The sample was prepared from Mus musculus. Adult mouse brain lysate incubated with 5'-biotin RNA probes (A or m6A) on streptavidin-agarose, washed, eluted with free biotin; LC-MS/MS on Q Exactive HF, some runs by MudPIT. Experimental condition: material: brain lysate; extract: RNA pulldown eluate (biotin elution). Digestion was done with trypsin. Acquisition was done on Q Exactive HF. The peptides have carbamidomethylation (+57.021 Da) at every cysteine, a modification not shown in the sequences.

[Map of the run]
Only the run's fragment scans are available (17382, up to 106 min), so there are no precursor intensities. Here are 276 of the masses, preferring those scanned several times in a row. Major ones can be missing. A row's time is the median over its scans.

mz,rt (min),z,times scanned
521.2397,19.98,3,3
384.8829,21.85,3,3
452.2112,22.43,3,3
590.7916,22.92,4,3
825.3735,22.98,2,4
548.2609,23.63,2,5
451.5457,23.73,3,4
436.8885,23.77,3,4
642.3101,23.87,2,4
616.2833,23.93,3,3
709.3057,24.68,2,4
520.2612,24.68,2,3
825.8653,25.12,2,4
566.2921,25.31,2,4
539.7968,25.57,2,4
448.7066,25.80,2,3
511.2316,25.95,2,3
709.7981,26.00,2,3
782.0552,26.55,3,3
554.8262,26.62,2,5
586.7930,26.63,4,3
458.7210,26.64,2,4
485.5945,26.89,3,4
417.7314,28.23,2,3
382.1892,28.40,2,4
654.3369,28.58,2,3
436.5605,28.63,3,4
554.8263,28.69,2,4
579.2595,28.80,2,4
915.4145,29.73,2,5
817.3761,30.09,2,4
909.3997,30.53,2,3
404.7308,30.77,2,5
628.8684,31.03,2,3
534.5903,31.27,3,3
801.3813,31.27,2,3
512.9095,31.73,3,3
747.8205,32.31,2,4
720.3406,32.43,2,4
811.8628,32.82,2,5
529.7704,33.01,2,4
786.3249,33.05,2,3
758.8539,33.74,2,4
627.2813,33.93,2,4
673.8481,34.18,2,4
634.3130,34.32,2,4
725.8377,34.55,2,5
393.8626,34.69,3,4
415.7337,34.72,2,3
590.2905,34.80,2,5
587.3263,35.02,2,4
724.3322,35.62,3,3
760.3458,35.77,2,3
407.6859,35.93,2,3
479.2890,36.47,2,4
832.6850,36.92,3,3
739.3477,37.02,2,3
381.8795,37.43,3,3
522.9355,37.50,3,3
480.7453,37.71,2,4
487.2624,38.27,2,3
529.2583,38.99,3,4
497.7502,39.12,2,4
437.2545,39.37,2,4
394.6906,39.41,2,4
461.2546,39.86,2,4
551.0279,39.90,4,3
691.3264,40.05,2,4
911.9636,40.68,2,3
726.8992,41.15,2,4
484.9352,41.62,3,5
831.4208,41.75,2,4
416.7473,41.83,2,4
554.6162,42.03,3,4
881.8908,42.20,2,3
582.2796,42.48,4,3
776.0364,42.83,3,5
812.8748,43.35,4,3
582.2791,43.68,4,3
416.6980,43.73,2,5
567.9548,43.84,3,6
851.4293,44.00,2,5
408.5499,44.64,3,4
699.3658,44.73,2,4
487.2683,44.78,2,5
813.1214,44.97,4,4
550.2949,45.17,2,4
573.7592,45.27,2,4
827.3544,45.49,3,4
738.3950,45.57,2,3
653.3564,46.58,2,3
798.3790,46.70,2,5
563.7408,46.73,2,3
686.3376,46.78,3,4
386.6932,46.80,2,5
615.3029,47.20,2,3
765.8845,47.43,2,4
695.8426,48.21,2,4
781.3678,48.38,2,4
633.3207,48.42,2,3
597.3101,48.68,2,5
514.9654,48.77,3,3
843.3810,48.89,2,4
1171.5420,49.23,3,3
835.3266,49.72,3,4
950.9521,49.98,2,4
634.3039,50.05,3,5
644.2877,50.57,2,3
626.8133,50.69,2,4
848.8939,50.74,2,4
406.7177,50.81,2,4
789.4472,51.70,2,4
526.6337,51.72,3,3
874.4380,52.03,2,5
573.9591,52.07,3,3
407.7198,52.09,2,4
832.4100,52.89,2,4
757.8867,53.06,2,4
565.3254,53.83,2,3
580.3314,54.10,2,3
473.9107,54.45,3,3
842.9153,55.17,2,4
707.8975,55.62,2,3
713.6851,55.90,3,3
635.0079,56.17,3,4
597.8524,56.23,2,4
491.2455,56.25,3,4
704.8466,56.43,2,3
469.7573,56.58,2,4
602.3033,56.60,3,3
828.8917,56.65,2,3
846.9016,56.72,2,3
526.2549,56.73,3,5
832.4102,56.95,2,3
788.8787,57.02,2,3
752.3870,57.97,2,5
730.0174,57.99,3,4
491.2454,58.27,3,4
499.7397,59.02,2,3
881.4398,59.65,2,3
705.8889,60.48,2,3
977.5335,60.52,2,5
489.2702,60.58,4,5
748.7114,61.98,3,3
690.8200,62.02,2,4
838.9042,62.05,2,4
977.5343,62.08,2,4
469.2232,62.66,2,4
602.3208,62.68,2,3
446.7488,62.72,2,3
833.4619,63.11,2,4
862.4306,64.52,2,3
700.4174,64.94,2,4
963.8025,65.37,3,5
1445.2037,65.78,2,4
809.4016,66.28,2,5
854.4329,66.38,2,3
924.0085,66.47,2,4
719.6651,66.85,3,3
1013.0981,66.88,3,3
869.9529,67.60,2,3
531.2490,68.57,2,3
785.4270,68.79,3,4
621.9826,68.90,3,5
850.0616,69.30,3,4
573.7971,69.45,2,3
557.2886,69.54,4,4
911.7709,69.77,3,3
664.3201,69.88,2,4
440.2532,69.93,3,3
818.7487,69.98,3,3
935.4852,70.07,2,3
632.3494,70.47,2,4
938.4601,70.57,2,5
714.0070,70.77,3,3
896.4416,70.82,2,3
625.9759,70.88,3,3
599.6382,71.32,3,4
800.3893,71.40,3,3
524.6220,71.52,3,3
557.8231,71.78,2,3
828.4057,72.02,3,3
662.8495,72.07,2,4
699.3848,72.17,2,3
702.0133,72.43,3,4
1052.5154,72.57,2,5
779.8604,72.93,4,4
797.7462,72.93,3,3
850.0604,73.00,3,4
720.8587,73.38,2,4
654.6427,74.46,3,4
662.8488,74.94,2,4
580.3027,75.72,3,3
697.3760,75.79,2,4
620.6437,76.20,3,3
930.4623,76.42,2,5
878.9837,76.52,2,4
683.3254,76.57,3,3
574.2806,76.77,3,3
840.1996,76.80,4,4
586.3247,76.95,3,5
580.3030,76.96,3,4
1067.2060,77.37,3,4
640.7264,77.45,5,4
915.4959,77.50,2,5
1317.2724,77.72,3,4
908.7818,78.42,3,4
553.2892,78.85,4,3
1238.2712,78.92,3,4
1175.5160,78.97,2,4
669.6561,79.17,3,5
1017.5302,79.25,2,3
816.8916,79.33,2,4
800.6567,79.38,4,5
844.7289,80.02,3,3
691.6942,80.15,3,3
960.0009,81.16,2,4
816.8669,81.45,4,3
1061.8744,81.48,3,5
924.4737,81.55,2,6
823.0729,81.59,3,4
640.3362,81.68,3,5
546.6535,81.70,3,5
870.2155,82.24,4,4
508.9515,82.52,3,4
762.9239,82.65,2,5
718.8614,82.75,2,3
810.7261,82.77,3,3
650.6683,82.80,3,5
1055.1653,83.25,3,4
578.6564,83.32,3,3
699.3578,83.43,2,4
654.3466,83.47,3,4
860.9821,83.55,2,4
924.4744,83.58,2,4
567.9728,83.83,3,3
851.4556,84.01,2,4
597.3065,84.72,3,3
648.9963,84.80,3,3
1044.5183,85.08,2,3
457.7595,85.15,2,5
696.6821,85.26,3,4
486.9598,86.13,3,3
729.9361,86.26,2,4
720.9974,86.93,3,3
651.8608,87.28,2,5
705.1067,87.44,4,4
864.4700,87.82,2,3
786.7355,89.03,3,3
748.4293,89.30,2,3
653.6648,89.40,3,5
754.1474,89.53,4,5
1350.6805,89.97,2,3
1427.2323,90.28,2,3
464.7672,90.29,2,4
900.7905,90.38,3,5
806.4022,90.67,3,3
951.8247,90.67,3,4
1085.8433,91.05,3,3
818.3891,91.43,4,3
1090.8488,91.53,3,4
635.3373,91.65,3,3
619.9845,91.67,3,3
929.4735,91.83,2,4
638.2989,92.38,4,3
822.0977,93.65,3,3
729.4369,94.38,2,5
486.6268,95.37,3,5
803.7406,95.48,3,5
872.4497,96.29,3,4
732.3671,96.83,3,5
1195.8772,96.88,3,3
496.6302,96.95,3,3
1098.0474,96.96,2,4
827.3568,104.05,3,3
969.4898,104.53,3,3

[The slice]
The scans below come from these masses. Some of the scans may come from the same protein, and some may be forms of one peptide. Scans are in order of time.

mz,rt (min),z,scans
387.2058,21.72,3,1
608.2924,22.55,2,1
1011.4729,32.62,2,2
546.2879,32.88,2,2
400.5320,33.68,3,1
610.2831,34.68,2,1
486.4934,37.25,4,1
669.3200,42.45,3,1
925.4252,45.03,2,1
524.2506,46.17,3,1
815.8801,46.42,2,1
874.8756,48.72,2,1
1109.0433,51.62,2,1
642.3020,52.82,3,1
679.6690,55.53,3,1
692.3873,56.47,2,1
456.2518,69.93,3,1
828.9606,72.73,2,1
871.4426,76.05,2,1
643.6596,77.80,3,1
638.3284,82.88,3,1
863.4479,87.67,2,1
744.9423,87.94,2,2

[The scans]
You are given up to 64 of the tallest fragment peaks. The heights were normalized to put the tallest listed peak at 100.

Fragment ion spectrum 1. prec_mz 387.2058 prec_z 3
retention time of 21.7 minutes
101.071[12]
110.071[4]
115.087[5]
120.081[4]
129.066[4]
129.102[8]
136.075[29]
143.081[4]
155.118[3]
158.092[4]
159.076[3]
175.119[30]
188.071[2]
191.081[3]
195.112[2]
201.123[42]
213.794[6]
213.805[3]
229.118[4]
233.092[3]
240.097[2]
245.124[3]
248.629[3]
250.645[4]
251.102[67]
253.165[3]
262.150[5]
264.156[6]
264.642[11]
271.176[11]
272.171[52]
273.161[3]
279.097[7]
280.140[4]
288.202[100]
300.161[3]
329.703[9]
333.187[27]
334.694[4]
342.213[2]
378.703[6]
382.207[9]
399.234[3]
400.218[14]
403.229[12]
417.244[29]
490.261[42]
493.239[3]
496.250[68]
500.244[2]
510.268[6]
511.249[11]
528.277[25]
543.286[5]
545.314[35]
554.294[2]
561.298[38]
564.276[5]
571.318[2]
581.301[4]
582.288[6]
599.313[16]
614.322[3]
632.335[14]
ID: KAAEQAASDLR, almost certain
From: Myosin-14 (Myh14, Q6URW6)
Peak labels: 288.202 (y2), 201.123 (DL-CO internal), 490.261 (y4), 561.298 (y5), 175.119 (y1), 528.277 (b5), 599.313 (b6), 632.335 (y6), 400.218 (b4), 101.071 (immonium Q), 403.229 (y3), 271.176 (b3), 511.249 (b5-NH3), 264.642 (b5²⁺), 382.207 (b4-H2O), 582.288 (b6-NH3), 510.268 (b5-H2O), 543.286 (y5-H2O), 115.087 (AA-CO internal), 143.081 (AA internal), 229.118 (DL internal), 581.301 (b6-H2O), 158.092 (y1-NH3), 159.076 (AS internal), 614.322 (y6-H2O), 253.165 (b3-H2O), 300.161 (b6²⁺), 571.318 (a6)

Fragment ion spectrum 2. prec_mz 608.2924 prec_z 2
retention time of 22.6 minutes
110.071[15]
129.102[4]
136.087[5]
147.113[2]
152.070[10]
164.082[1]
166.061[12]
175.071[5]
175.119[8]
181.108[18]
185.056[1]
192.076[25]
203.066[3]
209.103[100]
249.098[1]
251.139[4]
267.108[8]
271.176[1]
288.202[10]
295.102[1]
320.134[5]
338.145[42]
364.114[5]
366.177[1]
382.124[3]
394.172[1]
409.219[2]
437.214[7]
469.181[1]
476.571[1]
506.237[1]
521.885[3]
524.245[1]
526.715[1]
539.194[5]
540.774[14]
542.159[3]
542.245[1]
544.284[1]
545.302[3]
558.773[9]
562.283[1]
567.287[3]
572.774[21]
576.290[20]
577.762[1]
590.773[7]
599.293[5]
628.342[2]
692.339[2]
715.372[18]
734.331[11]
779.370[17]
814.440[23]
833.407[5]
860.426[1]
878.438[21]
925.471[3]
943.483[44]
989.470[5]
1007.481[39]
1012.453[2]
ID: AHEVSM[Oxidation]QELR, almost certain
From: Myosin-14 (Myh14, Q6URW6)
Peak labels: 209.103 (b2), 943.483 (y8-CH4SO), 338.145 (b3), 1007.481 (y8), 814.440 (y7-CH4SO), 572.774 (y9²⁺), 878.438 (y7), 576.290 (precursor-CH4SO²⁺), 181.108 (a2), 715.372 (y6-CH4SO), 779.370 (y6), 110.071 (immonium H), 540.774 (y9-CH4SO²⁺), 288.202 (y2), 267.108 (HE internal), 175.119 (y1), 437.214 (b4), 320.134 (b3-H2O), 599.293 (precursor-H2O²⁺), 989.470 (y8-H2O), 545.302 (y4), 628.342 (y5-CH4SO), 409.219 (a4), 692.339 (y5), 249.098 (HE-H2O internal), 506.237 (b5-H2O), 524.245 (b5), 366.177 (HEV internal), 271.176 (y2-NH3), 860.426 (y7-H2O)

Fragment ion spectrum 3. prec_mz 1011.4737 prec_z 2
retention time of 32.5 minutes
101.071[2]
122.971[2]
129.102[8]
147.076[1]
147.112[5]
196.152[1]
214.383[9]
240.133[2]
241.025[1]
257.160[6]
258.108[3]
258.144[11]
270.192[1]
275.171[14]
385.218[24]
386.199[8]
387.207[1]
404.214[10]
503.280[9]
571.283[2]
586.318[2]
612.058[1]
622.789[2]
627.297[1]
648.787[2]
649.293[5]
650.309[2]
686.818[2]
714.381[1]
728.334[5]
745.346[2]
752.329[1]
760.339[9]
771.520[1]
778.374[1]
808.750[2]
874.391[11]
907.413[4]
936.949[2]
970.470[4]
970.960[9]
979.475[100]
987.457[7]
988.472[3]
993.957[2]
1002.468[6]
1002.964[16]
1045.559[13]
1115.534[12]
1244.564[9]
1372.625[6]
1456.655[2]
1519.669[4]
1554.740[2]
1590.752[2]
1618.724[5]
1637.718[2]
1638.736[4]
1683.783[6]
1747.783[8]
ID: RLDGESSELQEQM[Oxidation]VEQK, almost certain
From: Myosin-14 (Myh14, Q6URW6)
Peak labels: 979.475 (precursor-CH4SO²⁺), 385.218 (b3), 1002.964 (precursor-NH3²⁺), 275.171 (y2), 1115.534 (b10), 874.391 (b8), 258.144 (y2-NH3), 404.214 (y3), 760.339 (b13²⁺), 503.280 (y4), 1244.564 (b11), 1747.783 (b15), 129.102 (y1-H2O), 386.199 (y3-H2O), 987.457 (b9), 1002.468 (precursor-H2O²⁺), 1372.625 (b12), 1683.783 (b15-CH4SO), 257.160 (y2-H2O), 1618.724 (b14), 147.112 (y1), 907.413 (y7), 1519.669 (b13), 258.108 (QE internal), 622.789 (b11²⁺), 586.318 (y5-CH4SO), 571.283 (b5), 745.346 (b7), 686.818 (b12²⁺), 101.071 (immonium Q), 1637.718 (y14), 650.309 (y5), 1554.740 (b14-CH4SO), 778.374 (y6), 714.381 (y6-CH4SO), 270.192 (b2)

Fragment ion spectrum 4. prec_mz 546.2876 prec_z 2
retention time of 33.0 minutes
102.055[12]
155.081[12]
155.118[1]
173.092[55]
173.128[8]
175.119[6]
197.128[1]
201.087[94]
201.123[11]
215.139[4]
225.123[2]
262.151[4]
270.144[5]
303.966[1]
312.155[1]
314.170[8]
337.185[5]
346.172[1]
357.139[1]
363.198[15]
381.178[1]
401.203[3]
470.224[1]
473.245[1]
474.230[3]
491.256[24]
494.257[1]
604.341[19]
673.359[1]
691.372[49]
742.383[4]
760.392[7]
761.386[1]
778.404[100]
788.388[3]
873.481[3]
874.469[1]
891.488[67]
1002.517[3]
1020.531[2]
ID: AELSSLQTSR, almost certain
From: Myosin-14 (Myh14, Q6URW6)
Peak labels: 778.404 (y7), 201.087 (b2), 891.488 (y8), 173.092 (a2), 691.372 (y6), 491.256 (y4), 604.341 (y5), 363.198 (y3), 102.055 (immonium E), 201.123 (LS internal), 173.128 (LS-CO internal), 314.170 (b3), 760.392 (y7-H2O), 175.119 (y1), 337.185 (y6-H2O²⁺), 262.151 (y2), 474.230 (y4-NH3), 873.481 (y8-H2O), 401.203 (b4), 1002.517 (y9-H2O), 1020.531 (y9), 673.359 (y6-H2O), 874.469 (y8-NH3), 473.245 (y4-H2O), 346.172 (y3-NH3), 470.224 (b5-H2O)

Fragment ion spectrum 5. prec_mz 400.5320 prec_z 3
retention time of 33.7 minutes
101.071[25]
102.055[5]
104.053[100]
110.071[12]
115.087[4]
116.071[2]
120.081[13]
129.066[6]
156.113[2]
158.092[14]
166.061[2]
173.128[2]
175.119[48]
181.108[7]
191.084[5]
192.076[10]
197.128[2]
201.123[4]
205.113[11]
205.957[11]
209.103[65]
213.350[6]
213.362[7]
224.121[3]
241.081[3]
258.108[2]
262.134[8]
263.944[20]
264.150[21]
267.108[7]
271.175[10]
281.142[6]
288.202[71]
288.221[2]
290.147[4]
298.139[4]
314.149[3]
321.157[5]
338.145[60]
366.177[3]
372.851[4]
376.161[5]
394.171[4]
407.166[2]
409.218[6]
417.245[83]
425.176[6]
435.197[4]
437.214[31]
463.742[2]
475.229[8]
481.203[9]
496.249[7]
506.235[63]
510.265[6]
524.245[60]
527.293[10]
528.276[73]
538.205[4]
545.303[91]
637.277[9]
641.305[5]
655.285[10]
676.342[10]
Against scan 2, this peptide measures about 16.00 Da lighter. The peaks in common include that scan's b2, b3, b4, b5, y1, y2 and y4. Moved by the same mass: scan 2's y5 to 676.342.
ID: AHEVSMQELR, almost certain
From: Myosin-14 (Myh14, Q6URW6)
Peak labels: 104.053 (immonium M), 545.303 (y4), 417.245 (y3), 528.276 (y4-NH3), 288.202 (y2), 209.103 (b2), 506.235 (b5-H2O), 338.145 (b3), 524.245 (b5), 175.119 (y1), 437.214 (b4), 101.071 (immonium Q), 264.150 (y4-H2O²⁺), 158.092 (y1-NH3), 110.071 (immonium H), 655.285 (b6), 271.175 (y2-NH3), 527.293 (y4-H2O), 676.342 (y5), 637.277 (b6-H2O), 267.108 (HE internal), 496.249 (y8²⁺), 181.108 (a2), 409.218 (a4), 102.055 (immonium E), 366.177 (HEV internal), 258.108 (QE internal)

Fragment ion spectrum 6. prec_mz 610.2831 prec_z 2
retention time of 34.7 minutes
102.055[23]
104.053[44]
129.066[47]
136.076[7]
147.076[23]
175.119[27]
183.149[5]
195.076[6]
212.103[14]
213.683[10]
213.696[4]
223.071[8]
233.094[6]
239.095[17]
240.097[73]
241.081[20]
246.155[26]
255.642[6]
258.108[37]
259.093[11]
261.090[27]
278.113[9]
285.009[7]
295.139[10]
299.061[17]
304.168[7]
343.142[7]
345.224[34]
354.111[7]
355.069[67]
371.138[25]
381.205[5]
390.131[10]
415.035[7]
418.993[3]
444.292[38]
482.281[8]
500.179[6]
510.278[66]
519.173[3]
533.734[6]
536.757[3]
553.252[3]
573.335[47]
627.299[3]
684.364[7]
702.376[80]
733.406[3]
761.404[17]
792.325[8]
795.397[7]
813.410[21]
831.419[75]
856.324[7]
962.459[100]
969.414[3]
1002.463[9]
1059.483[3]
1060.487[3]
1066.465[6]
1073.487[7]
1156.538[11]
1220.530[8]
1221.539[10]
ID: EQMEEEVVAR, almost certain
From: Myosin-14 (Myh14, Q6URW6)
Peak labels: 962.459 (y8), 702.376 (y6), 831.419 (y7), 240.097 (b2-H2O), 573.335 (y5), 104.053 (immonium M), 444.292 (y4), 258.108 (b2), 345.224 (y3), 261.090 (ME internal), 175.119 (y1), 246.155 (y2), 371.138 (b3-H2O), 102.055 (a1), 813.410 (y7-H2O), 241.081 (b2-NH3), 259.093 (EE internal), 390.131 (MEE internal), 684.364 (y6-H2O), 1073.487 (y9-NH3), 233.094 (ME-CO internal), 500.179 (b4-H2O), 536.757 (y9-H2O²⁺), 519.173 (MEEE internal)

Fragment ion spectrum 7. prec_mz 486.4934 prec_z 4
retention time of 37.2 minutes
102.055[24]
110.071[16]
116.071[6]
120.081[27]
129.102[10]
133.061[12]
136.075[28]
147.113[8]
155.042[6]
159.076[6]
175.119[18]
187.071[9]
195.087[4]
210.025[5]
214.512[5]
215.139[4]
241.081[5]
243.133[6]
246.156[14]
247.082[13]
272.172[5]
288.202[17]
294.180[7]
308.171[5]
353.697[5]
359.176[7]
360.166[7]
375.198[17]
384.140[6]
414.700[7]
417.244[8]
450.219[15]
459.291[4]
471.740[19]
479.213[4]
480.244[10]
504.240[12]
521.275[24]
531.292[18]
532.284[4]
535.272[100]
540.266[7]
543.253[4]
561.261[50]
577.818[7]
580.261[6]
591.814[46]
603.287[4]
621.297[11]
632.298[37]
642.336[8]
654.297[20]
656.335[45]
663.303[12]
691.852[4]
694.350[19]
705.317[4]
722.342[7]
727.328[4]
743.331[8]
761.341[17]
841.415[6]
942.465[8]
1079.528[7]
ID: RRQEEEAAVLEAGEEAR, almost certain
From: Myosin-14 (Myh14, Q6URW6)
Peak labels: 535.272 (b9²⁺), 561.261 (y5), 591.814 (b10²⁺), 656.335 (b11²⁺), 632.298 (y6), 102.055 (immonium E), 175.119 (y1), 761.341 (y7), 375.198 (y3), 450.219 (b7²⁺), 246.156 (y2), 504.240 (y4), 187.071 (GE internal), 743.331 (y7-H2O), 414.700 (b6²⁺), 159.076 (GE-CO internal), 243.133 (LE internal), 543.253 (y5-H2O), 215.139 (LE-CO internal), 691.852 (b12²⁺)

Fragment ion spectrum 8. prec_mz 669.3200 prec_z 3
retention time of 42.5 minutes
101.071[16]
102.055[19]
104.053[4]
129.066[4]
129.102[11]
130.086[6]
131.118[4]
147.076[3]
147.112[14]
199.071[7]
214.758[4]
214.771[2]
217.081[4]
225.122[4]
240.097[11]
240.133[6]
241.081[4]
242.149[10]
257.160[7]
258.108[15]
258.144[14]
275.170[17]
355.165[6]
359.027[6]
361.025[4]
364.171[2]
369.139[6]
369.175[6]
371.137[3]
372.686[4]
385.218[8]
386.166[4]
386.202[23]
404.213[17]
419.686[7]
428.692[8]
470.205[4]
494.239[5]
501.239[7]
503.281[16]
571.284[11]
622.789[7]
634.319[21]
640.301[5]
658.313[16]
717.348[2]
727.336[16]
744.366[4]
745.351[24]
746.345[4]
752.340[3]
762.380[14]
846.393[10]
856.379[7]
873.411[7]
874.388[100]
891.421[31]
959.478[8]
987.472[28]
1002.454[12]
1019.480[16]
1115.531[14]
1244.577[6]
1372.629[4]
Against scan 3, this peptide measures about 15.99 Da lighter. Shared peaks include that scan's b10, b11, b11²⁺, b12, y1, y2, y3 and y4. Moved by the same mass, divided by the ion's charge: scan 3's b13²⁺ to 752.340, y5 to 634.319, y6 to 762.380, y7 to 891.421.
ID: RLDGESSELQEQMVEQK, almost certain
From: Myosin-14 (Myh14, Q6URW6)
Peak labels: 874.388 (b8), 891.421 (y7), 987.472 (b9), 745.351 (b7), 386.202 (y3-H2O), 634.319 (y5), 102.055 (immonium E), 275.170 (y2), 404.213 (y3), 503.281 (y4), 1019.480 (y8), 658.313 (b6), 101.071 (immonium Q), 727.336 (b7-H2O), 258.108 (QE internal), 1115.531 (b10), 762.380 (y6), 147.112 (y1), 258.144 (y2-NH3), 1002.454 (y8-NH3), 571.284 (b5), 240.097 (QE-H2O internal), 129.102 (y1-H2O), 242.149 (LQ internal), 846.393 (a8), 428.692 (b8-H2O²⁺), 385.218 (b3), 959.478 (a9), 622.789 (b11²⁺), 856.379 (b8-H2O), 257.160 (y2-H2O), 873.411 (y7-H2O), 501.239 (y8-H2O²⁺), 199.071 (ES-H2O internal), 130.086 (y1-NH3), 1244.577 (b11), 640.301 (b6-H2O), 494.239 (b9²⁺), 217.081 (ES internal), 386.166 (QEQ internal), 104.053 (immonium M), 372.686 (y6-H2O²⁺), 1372.629 (b12), 744.366 (y6-H2O), 752.340 (b13²⁺), 717.348 (a7), 364.171 (b7-H2O²⁺)

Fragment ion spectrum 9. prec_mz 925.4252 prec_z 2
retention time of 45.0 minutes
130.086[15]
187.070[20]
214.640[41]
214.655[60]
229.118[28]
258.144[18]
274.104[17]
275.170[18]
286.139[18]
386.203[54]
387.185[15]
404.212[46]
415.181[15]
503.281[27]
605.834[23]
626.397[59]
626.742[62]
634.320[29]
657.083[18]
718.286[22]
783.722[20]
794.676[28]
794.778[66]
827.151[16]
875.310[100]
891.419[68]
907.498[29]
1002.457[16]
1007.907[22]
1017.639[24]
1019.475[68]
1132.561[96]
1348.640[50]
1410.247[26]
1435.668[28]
Compared with scan 8, the neutral mass is about 156.10 Da lighter. Recurring here: scan 8's y2, y3, y4, y5, y7 and y8. Shifted by that mass: scan 8's b3 to 229.118 (b2 here), b5 to 415.181 (b4 here), b8 to 718.286 (b7 here).
ID: LDGESSELQEQMVEQK, almost certain
From: Myosin-14 (Myh14, Q6URW6)
Peak labels: 1132.561 (y9), 891.419 (y7), 1019.475 (y8), 386.203 (y3-H2O), 1348.640 (y11), 404.212 (y3), 634.320 (y5), 1435.668 (y12), 229.118 (b2), 503.281 (y4), 718.286 (b7), 187.070 (GE internal), 275.170 (y2), 286.139 (b3), 258.144 (a3), 274.104 (GES internal), 1002.457 (y8-NH3), 415.181 (b4), 387.185 (y3-NH3), 130.086 (y1-NH3)

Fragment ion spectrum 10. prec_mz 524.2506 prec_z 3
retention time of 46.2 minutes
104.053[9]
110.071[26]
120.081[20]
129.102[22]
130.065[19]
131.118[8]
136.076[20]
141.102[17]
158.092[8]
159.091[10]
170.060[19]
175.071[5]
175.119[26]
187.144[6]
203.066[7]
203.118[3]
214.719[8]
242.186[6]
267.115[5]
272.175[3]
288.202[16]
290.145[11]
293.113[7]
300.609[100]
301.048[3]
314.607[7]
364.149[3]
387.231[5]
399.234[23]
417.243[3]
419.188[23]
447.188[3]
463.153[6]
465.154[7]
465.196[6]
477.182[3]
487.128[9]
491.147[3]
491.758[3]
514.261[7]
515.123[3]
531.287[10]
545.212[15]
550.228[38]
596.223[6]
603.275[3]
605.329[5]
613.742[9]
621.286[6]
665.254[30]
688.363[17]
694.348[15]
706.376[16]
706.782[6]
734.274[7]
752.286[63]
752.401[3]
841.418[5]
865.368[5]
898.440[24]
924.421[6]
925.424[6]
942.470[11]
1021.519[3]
ID: LKYEATISDMEDR, almost certain
From: Myosin-14 (Myh14, Q6URW6)
Peak labels: 752.286 (y6), 550.228 (y4), 665.254 (y5), 175.119 (y1), 419.188 (y3), 136.076 (immonium Y), 688.363 (b6-H2O), 706.376 (b6), 290.145 (y2), 104.053 (immonium M), 158.092 (y1-NH3), 734.274 (y6-H2O), 465.196 (YEAT internal), 242.186 (b2), 605.329 (b5), 865.368 (y7), 1021.519 (b9), 364.149 (YEA internal), 447.188 (ISDM internal)

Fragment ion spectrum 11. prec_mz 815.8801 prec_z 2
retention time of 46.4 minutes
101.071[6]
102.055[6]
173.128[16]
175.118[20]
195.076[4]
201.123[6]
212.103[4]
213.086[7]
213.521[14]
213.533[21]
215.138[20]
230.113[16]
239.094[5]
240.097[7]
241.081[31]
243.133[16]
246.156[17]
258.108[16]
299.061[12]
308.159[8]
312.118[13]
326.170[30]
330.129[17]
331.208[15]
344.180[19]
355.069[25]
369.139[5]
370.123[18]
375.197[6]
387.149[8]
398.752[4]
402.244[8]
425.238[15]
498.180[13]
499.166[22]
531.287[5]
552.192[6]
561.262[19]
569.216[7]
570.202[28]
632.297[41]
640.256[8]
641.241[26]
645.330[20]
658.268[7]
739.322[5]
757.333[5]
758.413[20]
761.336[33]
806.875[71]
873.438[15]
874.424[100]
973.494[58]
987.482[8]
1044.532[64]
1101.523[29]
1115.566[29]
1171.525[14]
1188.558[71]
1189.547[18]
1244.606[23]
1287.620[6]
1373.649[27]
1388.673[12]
Relative to scan 7, this peptide measures about 312.20 Da lighter. The peaks in common include scan 7's y1, y2, y3, y5, y6 and y7.
ID: QEEEAAVLEAGEEAR, almost certain
From: Myosin-14 (Myh14, Q6URW6)
Peak labels: 874.424 (y8), 806.875 (precursor-H2O²⁺), 1044.532 (y10), 973.494 (y9), 632.297 (y6), 761.336 (y7), 241.081 (b2-NH3), 1115.566 (y11), 570.202 (b5-NH3), 1373.649 (y13), 641.241 (b6-NH3), 1244.606 (y12), 499.166 (b4-NH3), 175.118 (y1), 215.138 (LE-CO internal), 561.262 (y5), 370.123 (b3-NH3), 246.156 (y2), 330.129 (EEA internal), 243.133 (LE internal), 258.108 (b2), 230.113 (a2), 312.118 (EEA-H2O internal), 498.180 (b4-H2O), 640.256 (b6-H2O), 387.149 (b3), 569.216 (b5-H2O), 658.268 (b6), 240.097 (b2-H2O), 102.055 (immonium E), 101.071 (a1), 375.197 (y3), 369.139 (b3-H2O), 757.333 (b7), 739.322 (b7-H2O)

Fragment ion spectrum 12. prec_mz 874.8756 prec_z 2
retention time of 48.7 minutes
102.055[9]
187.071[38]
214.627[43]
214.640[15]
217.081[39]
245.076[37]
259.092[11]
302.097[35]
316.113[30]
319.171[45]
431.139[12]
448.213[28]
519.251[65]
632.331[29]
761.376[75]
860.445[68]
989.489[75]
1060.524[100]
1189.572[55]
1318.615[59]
ID: DEGEEEAEVELAESGR, almost certain
From: Myosin-14 (Myh14, Q6URW6)
Peak labels: 1060.524 (y10), 761.376 (y7), 989.489 (y9), 860.445 (y8), 519.251 (y5), 1318.615 (y12), 1189.572 (y11), 319.171 (y3), 217.081 (a2), 187.071 (EG internal), 245.076 (b2), 302.097 (b3), 316.113 (EGE internal), 632.331 (y6), 448.213 (y4), 431.139 (b4), 259.092 (EE internal), 102.055 (immonium E)

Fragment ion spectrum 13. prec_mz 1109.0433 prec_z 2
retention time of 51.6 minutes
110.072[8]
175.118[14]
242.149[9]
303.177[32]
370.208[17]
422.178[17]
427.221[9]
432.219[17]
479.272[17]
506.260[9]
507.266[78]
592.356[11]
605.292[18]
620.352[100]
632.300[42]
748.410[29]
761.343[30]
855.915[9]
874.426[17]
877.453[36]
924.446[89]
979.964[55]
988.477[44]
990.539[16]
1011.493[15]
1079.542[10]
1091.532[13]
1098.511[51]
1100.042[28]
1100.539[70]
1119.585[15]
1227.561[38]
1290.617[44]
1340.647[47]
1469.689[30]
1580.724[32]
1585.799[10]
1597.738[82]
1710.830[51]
ID: LQQHIQELESHLEAEEGAR, almost certain
From: Myosin-14 (Myh14, Q6URW6)
Peak labels: 620.352 (b5), 924.446 (y16²⁺), 1597.738 (y14), 507.266 (b4), 1100.539 (precursor-NH3²⁺), 979.964 (y17-NH3²⁺), 1098.511 (y10), 1710.830 (y15), 1340.647 (y12), 988.477 (y17²⁺), 632.300 (y6), 1227.561 (y11), 877.453 (b7), 303.177 (y3), 1580.724 (y14-NH3), 1469.689 (y13), 761.343 (y7), 748.410 (b6), 1100.042 (precursor-H2O²⁺), 432.219 (y4), 874.426 (y8), 479.272 (a4), 370.208 (b3), 990.539 (b8), 1119.585 (b9), 1011.493 (y9), 175.118 (y1), 592.356 (a5), 1585.799 (b13), 855.915 (y15²⁺), 242.149 (b2), 110.072 (immonium H)

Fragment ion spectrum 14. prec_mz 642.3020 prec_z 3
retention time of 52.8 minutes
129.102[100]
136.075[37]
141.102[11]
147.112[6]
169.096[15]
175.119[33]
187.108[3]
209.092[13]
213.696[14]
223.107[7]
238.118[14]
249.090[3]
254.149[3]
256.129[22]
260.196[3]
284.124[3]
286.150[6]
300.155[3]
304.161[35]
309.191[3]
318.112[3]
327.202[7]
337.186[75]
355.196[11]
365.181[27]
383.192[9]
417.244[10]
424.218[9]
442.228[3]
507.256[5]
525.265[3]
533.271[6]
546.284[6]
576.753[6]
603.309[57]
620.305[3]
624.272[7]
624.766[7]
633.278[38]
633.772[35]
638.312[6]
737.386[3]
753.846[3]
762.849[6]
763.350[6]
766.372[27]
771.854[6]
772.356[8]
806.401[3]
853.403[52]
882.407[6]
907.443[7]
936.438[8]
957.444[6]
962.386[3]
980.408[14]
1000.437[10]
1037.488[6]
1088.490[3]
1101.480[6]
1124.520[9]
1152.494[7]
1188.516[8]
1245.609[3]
ID: EPGVPASVSTM[Oxidation]SYGELER, almost certain
From: Myosin-14 (Myh14, Q6URW6)
Peak labels: 603.309 (y5), 853.403 (y7), 136.075 (immonium Y), 304.161 (y2), 175.119 (y1), 365.181 (b4-H2O), 766.372 (y6), 256.129 (a3), 169.096 (PA internal), 209.092 (b2-H2O), 355.196 (a4), 141.102 (PA-CO internal), 417.244 (y3), 1000.437 (y8), 1124.520 (y10-CH4SO), 383.192 (b4), 1188.516 (y10), 772.356 (y14²⁺ M+1), 936.438 (y8-CH4SO), 907.443 (b10-H2O), 533.271 (b6-H2O), 771.854 (y14²⁺), 1101.480 (y9), 546.284 (y4), 286.150 (y2-H2O), 763.350 (y14-NH3²⁺), 762.849 (y14-H2O²⁺), 638.312 (b7), 1037.488 (y9-CH4SO), 620.305 (b7-H2O), 249.090 (TM[Oxidation] internal), 806.401 (b9-H2O), 254.149 (PGV internal), 737.386 (b8), 284.124 (b3), 442.228 (PASVS internal), 187.108 (SV internal), 300.155 (GEL internal)

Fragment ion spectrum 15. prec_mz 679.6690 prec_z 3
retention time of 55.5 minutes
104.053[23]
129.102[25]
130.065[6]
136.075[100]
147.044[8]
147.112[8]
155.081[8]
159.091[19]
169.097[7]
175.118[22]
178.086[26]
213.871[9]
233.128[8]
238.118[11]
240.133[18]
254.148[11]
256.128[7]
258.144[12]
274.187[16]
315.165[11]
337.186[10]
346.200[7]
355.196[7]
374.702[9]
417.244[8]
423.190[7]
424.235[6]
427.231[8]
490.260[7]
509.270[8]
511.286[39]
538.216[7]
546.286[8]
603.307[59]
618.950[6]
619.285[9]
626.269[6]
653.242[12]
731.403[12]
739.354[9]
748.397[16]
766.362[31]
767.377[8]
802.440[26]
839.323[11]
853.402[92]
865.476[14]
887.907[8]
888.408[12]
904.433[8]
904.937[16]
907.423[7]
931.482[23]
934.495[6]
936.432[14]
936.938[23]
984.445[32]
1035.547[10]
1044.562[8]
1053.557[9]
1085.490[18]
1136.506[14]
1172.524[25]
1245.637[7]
Compared with scan 14, this peptide measures about 112.10 Da heavier. Recurring here: scan 14's y1, y3, y4, y5 and y7.
ID: KEPGVPASVSTMSYGELER, almost certain
From: Myosin-14 (Myh14, Q6URW6)
Peak labels: 136.075 (immonium Y), 853.402 (y7), 603.307 (y5), 511.286 (b5), 984.445 (y8), 1172.524 (y10), 104.053 (immonium M), 175.118 (y1), 240.133 (b2-H2O), 1085.490 (y9), 748.397 (b8-H2O), 865.476 (b9), 258.144 (b2), 254.148 (PGV internal), 238.118 (PAS-H2O internal), 1035.547 (b11-H2O), 337.186 (b3-H2O), 374.702 (b8-H2O²⁺), 1053.557 (b11), 546.286 (y4), 155.081 (PG internal), 509.270 (PGVPAS internal), 417.244 (y3), 256.128 (PAS internal), 355.196 (b3), 169.097 (b3-H2O²⁺), 424.235 (b9-H2O²⁺), 934.495 (b10-H2O)

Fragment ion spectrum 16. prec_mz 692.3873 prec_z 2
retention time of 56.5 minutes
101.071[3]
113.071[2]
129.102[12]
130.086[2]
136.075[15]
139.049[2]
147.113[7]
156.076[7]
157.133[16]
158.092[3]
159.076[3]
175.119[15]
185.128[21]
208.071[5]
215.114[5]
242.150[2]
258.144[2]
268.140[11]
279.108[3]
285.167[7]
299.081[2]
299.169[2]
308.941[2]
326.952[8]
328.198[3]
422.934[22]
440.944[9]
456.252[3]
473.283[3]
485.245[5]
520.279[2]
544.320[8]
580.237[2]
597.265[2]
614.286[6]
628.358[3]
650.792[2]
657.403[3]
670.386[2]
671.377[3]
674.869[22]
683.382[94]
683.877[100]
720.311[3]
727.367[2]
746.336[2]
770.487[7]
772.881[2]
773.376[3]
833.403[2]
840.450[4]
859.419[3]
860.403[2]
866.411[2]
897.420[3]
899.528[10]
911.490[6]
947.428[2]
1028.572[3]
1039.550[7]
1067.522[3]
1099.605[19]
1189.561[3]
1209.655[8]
ID: QRAEELLAQLGR, almost certain
From: Myosin-14 (Myh14, Q6URW6)
Peak labels: 683.877 (precursor-NH3²⁺), 683.382 (precursor-H2O²⁺), 185.128 (LA internal), 1099.605 (y10), 157.133 (LA-CO internal), 175.119 (y1), 268.140 (b2-NH3), 899.528 (y8), 1209.655 (b11), 544.320 (y5), 1039.550 (b9), 285.167 (b2), 770.487 (y7), 614.286 (b5), 911.490 (b8), 485.245 (b4), 215.114 (y2-NH3), 840.450 (b7), 1028.572 (y9), 473.283 (y4), 328.198 (y3-NH3), 101.071 (a1), 456.252 (b8²⁺), 628.358 (y11²⁺), 657.403 (y6), 158.092 (y1-NH3), 242.150 (QL internal), 597.265 (b5-NH3), 520.279 (b9²⁺), 299.169 (QLG internal), 727.367 (b6)

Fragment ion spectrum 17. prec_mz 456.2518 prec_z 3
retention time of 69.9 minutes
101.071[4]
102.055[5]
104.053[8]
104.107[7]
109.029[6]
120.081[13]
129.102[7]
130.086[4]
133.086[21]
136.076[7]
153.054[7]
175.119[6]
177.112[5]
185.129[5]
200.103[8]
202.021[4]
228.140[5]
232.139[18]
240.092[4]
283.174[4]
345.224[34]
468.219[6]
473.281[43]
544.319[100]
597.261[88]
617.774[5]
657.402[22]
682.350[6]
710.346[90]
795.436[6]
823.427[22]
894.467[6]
Compared with scan 16, the neutral mass is about 17.03 Da lighter. Shared peaks include scan 16's y1, y4, y5 and y6. Moved by the same mass: that scan's b4 to 468.219, b5 to 597.261, b6 to 710.346, b7 to 823.427, b8 to 894.467.
ID: [Gln->pyro-Glu]-QRAEELLAQLGR, almost certain
From: Myosin-14 (Myh14, Q6URW6)
Peak labels: 544.319 (y5), 710.346 (b6), 597.261 (b5), 473.281 (y4), 345.224 (y3), 657.402 (y6), 823.427 (b7), 232.139 (y2), 200.103 (AQ internal), 795.436 (a7), 468.219 (b4), 682.350 (a6), 175.119 (y1), 894.467 (b8), 102.055 (immonium E), 185.129 (LA internal), 101.071 (immonium Q)

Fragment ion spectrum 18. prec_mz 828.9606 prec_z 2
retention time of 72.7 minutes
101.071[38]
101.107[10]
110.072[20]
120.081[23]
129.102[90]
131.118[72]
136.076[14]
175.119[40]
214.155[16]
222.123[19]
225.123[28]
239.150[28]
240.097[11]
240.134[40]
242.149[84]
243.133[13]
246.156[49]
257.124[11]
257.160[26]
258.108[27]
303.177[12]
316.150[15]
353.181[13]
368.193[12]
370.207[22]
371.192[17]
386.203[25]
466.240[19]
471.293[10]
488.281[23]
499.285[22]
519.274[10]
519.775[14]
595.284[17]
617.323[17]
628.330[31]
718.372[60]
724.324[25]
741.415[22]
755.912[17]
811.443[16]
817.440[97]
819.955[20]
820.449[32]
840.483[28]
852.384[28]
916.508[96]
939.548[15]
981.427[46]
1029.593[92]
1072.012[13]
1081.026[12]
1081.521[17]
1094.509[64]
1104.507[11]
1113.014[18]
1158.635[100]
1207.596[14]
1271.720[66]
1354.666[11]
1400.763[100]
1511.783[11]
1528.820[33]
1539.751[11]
ID: KQELELVVTELEAR, almost certain
From: Myosin-14 (Myh14, Q6URW6)
Peak labels: 1400.763 (y12), 1158.635 (y10), 817.440 (y7), 916.508 (y8), 1029.593 (y9), 1271.720 (y11), 718.372 (y6), 246.156 (y2), 175.119 (y1), 240.134 (b2-NH3), 101.071 (immonium Q), 1528.820 (y13), 820.449 (precursor-NH3²⁺), 628.330 (b5), 225.123 (EL-H2O internal), 840.483 (b7), 239.150 (b2-H2O), 258.108 (QE internal), 257.160 (b2), 386.203 (b3), 488.281 (y4), 741.415 (b6), 499.285 (b4), 819.955 (precursor-H2O²⁺), 755.912 (y13-H2O²⁺), 617.323 (y5), 371.192 (QEL internal), 939.548 (b8), 353.181 (QEL-H2O internal), 243.133 (EL internal), 368.193 (b3-H2O), 1511.783 (y13-NH3), 240.097 (QE-H2O internal), 101.107 (a1), 471.293 (a4)
Looks chimeric with: LQQLFNHTM[Oxidation]FILEQEEYQR [z=3] - 242.149 (b2), 303.177 (y2), 370.207 (b3), 466.240 (y3), 595.284 (y4), 724.324 (y5), 852.384 (y6), 981.427 (y7), 1094.509 (y8), 1207.596 (y9), 1354.666 (y10)

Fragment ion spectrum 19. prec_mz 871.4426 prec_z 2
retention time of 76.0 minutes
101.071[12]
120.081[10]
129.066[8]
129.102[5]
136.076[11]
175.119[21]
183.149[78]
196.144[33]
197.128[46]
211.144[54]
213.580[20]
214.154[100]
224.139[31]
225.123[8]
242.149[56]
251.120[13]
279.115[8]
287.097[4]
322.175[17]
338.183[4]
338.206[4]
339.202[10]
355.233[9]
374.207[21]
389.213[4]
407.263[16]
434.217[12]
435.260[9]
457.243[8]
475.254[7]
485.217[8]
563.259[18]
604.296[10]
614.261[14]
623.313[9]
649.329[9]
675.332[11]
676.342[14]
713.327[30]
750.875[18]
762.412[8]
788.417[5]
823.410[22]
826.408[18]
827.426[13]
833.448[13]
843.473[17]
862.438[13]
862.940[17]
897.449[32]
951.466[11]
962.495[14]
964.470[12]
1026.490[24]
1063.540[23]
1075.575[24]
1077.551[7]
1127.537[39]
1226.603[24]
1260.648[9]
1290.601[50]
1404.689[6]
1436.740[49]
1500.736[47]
ID: QLPIYTEAIVEM[Oxidation]YR, almost certain
From: Myosin-14 (Myh14, Q6URW6)
Peak labels: 214.154 (a2), 183.149 (LP-CO internal), 242.149 (b2), 211.144 (LP internal), 1290.601 (y10), 1436.740 (y12-CH4SO), 1500.736 (y12), 1127.537 (y9), 897.449 (y7), 224.139 (b2-H2O), 713.327 (y5), 1026.490 (y8), 1226.603 (y10-CH4SO), 1063.540 (y9-CH4SO), 374.207 (PIY internal), 175.119 (y1), 750.875 (y12²⁺), 826.408 (y6), 322.175 (b3-NH3), 862.940 (precursor-H2O²⁺ M+1), 614.261 (y4), 962.495 (y8-CH4SO), 827.426 (b7-H2O), 833.448 (y7-CH4SO), 862.438 (precursor-H2O²⁺), 101.071 (a1), 675.332 (PIYTEA internal), 136.076 (immonium Y), 604.296 (PIYTE internal), 339.202 (b3), 435.260 (b4-NH3), 649.329 (y5-CH4SO), 485.217 (y3), 762.412 (y6-CH4SO), 225.123 (b2-NH3), 475.254 (PIYT internal), 338.183 (y2)
Looks chimeric with: QLLQANPILESFGNAK [z=2] - 355.233 (b3), 389.213 (y4), 623.313 (y6), 1075.575 (y10), 1260.648 (y12)

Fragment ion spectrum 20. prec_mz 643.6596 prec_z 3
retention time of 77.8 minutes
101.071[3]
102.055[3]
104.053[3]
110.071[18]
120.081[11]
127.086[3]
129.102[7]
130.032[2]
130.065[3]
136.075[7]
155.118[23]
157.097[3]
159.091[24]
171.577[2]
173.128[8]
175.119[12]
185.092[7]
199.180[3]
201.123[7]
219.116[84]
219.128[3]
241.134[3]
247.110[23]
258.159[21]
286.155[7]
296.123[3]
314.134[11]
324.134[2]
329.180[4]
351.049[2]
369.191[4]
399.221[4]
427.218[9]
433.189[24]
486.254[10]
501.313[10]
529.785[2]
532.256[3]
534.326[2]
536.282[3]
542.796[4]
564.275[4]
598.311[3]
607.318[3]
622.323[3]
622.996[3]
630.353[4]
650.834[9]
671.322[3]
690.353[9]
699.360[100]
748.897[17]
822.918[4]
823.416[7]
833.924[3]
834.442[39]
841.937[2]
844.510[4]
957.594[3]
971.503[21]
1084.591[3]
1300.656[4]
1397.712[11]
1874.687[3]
ID: M[Oxidation]VWVPSELHGFEAAALR, almost certain
From: Myosin-14 (Myh14, Q6URW6)
Peak labels: 699.360 (y13²⁺), 219.116 (a2), 834.442 (y8), 159.091 (immonium W), 433.189 (b3), 247.110 (b2), 971.503 (y9), 258.159 (VW-CO internal), 110.071 (immonium H), 748.897 (y14²⁺), 175.119 (y1), 314.134 (PSE internal), 1397.712 (y13), 120.081 (immonium F), 501.313 (y5), 486.254 (y9²⁺), 690.353 (y13-H2O²⁺), 650.834 (y12²⁺), 427.218 (PSEL internal), 185.092 (PS internal), 286.155 (VW internal), 564.275 (PSELH internal), 369.191 (b3-CH4SO), 630.353 (y6), 542.796 (y10²⁺), 1300.656 (y12), 532.256 (b4), 296.123 (PSE-H2O internal), 1084.591 (y10), 607.318 (y11²⁺), 157.097 (PS-CO internal), 102.055 (immonium E), 622.323 (precursor-CH4SO³⁺), 104.053 (immonium M), 598.311 (y11-H2O²⁺), 841.937 (y15²⁺)

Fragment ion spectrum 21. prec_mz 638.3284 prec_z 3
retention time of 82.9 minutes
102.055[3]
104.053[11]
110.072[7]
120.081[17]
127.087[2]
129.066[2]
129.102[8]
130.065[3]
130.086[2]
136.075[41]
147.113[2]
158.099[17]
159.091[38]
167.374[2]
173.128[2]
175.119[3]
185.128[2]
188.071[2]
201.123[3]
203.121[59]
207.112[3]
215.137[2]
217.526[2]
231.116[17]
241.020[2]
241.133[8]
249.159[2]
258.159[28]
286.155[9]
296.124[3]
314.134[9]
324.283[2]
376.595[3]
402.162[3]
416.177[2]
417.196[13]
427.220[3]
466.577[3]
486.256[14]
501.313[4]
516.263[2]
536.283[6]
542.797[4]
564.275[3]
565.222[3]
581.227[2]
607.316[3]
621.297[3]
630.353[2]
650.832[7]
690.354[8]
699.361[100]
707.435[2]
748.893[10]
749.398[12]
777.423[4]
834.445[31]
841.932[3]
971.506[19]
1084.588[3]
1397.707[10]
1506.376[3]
Compared with scan 20, the neutral mass is about 15.99 Da lighter. The peaks in common include that scan's y10, y10²⁺, y11²⁺, y12²⁺, y13, y13²⁺, y14²⁺ and y15²⁺. Moved by the same mass: that scan's b2 to 231.116, b3 to 417.196, b4 to 516.263.
ID: MVWVPSELHGFEAAALR, almost certain
From: Myosin-14 (Myh14, Q6URW6)
Peak labels: 699.361 (y13²⁺), 203.121 (a2), 159.091 (immonium W), 834.445 (y8), 258.159 (VW-CO internal), 971.506 (y9), 231.116 (b2), 120.081 (immonium F), 486.256 (y9²⁺), 417.196 (b3), 749.398 (y14²⁺ M+1), 104.053 (immonium M), 1397.707 (y13), 748.893 (y14²⁺), 286.155 (VW internal), 314.134 (PSE internal), 690.354 (y13-H2O²⁺), 110.072 (immonium H), 650.832 (y12²⁺), 777.423 (y7), 542.797 (y10²⁺), 501.313 (y5), 1084.588 (y10), 175.119 (y1), 427.220 (PSEL internal), 102.055 (immonium E), 564.275 (PSELH internal), 296.124 (PSE-H2O internal), 607.316 (y11²⁺), 841.932 (y15²⁺), 621.297 (PSELHG internal), 630.353 (y6), 516.263 (b4), 185.128 (AL internal)

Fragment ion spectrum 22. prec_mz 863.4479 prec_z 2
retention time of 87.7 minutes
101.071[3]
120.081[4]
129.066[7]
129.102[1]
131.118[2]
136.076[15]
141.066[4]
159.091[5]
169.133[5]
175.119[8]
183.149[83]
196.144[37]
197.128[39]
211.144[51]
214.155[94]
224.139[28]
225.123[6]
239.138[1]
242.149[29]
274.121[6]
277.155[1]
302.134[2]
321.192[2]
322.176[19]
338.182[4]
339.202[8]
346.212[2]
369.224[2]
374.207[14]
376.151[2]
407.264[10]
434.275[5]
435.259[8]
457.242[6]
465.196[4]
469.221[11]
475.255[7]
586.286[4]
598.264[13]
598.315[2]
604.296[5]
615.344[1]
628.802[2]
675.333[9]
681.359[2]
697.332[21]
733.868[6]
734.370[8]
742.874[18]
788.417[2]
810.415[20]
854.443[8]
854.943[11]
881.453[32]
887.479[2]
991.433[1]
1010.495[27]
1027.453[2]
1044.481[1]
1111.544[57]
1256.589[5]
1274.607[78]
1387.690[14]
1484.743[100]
Compared with scan 19, the neutral mass is about 15.99 Da lighter. Recurring here: scan 19's b2, b3, y1 and y2. Moved by the same mass: that scan's y3 to 469.221, y4 to 598.264, y5 to 697.332, y6 to 810.415, y7 to 881.453.
ID: QLPIYTEAIVEMYR, almost certain
From: Myosin-14 (Myh14, Q6URW6)
Peak labels: 1484.743 (y12), 214.155 (a2), 183.149 (LP-CO internal), 1274.607 (y10), 1111.544 (y9), 211.144 (LP internal), 881.453 (y7), 242.149 (b2), 224.139 (b2-H2O), 1010.495 (y8), 697.332 (y5), 810.415 (y6), 322.176 (b3-NH3), 742.874 (y12²⁺), 136.076 (immonium Y), 374.207 (PIY internal), 1387.690 (y11), 598.264 (y4), 854.943 (precursor-H2O²⁺ M+1), 469.221 (y3), 675.333 (PIYTEA internal), 854.443 (precursor-H2O²⁺), 175.119 (y1), 339.202 (b3), 435.259 (b4-NH3), 734.370 (y12-H2O²⁺ M+1), 475.255 (PIYT internal), 225.123 (b2-NH3), 733.868 (y12-H2O²⁺), 434.275 (b4-H2O), 604.296 (PIYTE internal), 1256.589 (y10-H2O), 338.182 (y2), 465.196 (YTEA internal), 101.071 (a1), 321.192 (b3-H2O), 628.802 (y10-H2O²⁺), 302.134 (TEA internal), 615.344 (b5), 277.155 (IY internal)

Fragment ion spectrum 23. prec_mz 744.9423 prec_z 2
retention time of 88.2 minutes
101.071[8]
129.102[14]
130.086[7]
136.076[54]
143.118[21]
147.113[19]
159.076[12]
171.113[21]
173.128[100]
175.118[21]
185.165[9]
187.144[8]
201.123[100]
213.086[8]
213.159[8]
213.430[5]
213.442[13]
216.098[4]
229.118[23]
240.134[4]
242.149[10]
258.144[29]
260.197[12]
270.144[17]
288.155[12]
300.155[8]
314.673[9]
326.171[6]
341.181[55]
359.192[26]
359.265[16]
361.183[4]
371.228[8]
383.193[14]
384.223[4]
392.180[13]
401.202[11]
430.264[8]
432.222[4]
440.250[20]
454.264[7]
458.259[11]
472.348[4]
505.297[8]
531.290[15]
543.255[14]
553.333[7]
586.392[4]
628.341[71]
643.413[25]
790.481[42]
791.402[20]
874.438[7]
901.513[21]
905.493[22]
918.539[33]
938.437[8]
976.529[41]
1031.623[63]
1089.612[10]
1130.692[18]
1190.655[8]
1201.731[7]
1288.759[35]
ID: TVSAVLQFGNIVLK, almost certain
From: Myosin-14 (Myh14, Q6URW6)
Peak labels: 201.123 (b2), 173.128 (a2), 1031.623 (y9), 341.181 (b4-H2O), 790.481 (y7), 1288.759 (y12), 918.539 (y8), 258.144 (VSA internal), 359.192 (b4), 643.413 (y6), 171.113 (AV internal), 901.513 (y8-NH3), 143.118 (AV-CO internal), 440.250 (b5-H2O), 147.113 (y1), 1130.692 (y10), 270.144 (b3-H2O), 359.265 (y3), 129.102 (y1-H2O), 260.197 (y2), 288.155 (b3), 159.076 (SA internal), 458.259 (b5), 242.149 (LQ internal), 185.165 (VL-CO internal), 101.071 (immonium Q), 213.159 (VL internal), 430.264 (a5), 371.228 (SAVL internal), 130.086 (y1-NH3), 553.333 (b6-H2O), 1201.731 (y11), 384.223 (GNIV internal), 240.134 (VSA-H2O internal), 472.348 (y4), 432.222 (FGNI internal), 586.392 (y5)
Looks chimeric with: DLYANTVLSGGTTM[Oxidation]YPGIADR [z=3] - 175.118 (y1), 229.118 (b2), 361.183 (y3), 392.180 (b3), 531.290 (y5), 628.341 (y6), 791.402 (y7), 938.437 (y8)

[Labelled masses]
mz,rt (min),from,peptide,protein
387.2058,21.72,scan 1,KAAEQAASDLR,Myh14
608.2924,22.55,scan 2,AHEVSM[Oxidation]QELR,Myh14
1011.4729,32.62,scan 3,RLDGESSELQEQM[Oxidation]VEQK,Myh14
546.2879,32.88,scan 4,AELSSLQTSR,Myh14
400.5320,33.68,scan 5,AHEVSMQELR,Myh14
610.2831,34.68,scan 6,EQMEEEVVAR,Myh14
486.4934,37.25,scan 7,RRQEEEAAVLEAGEEAR,Myh14
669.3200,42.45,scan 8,RLDGESSELQEQMVEQK,Myh14
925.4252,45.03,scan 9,LDGESSELQEQMVEQK,Myh14
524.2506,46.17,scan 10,LKYEATISDMEDR,Myh14
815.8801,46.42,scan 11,QEEEAAVLEAGEEAR,Myh14
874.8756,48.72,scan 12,DEGEEEAEVELAESGR,Myh14
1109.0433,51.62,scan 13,LQQHIQELESHLEAEEGAR,Myh14
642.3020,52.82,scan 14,EPGVPASVSTM[Oxidation]SYGELER,Myh14
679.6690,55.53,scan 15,KEPGVPASVSTMSYGELER,Myh14
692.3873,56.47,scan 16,QRAEELLAQLGR,Myh14
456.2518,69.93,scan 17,[Gln->pyro-Glu]-QRAEELLAQLGR,Myh14
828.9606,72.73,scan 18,KQELELVVTELEAR,Myh14
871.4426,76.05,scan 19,QLPIYTEAIVEM[Oxidation]YR,Myh14
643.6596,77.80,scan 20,M[Oxidation]VWVPSELHGFEAAALR,Myh14
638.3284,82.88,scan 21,MVWVPSELHGFEAAALR,Myh14
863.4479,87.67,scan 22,QLPIYTEAIVEMYR,Myh14
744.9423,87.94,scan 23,TVSAVLQFGNIVLK,Myh14

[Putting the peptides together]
- Scans 1, 2, 3, 4, 5, 6, 7, 8, 9, 10, 11, 12, 13, 14, 15, 16, 17, 18, 19, 20, 21, 22 and 23: 18 peptides of Myosin-14 (Myh14, Q6URW6). These scans cover residues 51-83, 146-159, 222-240, 372-385, 938-951, 969-987, 1051-1063, 1080-1108, 1210-1219, 1259-1268, 1371-1380, 1399-1415 and 1556-1566 of its 2000 residues.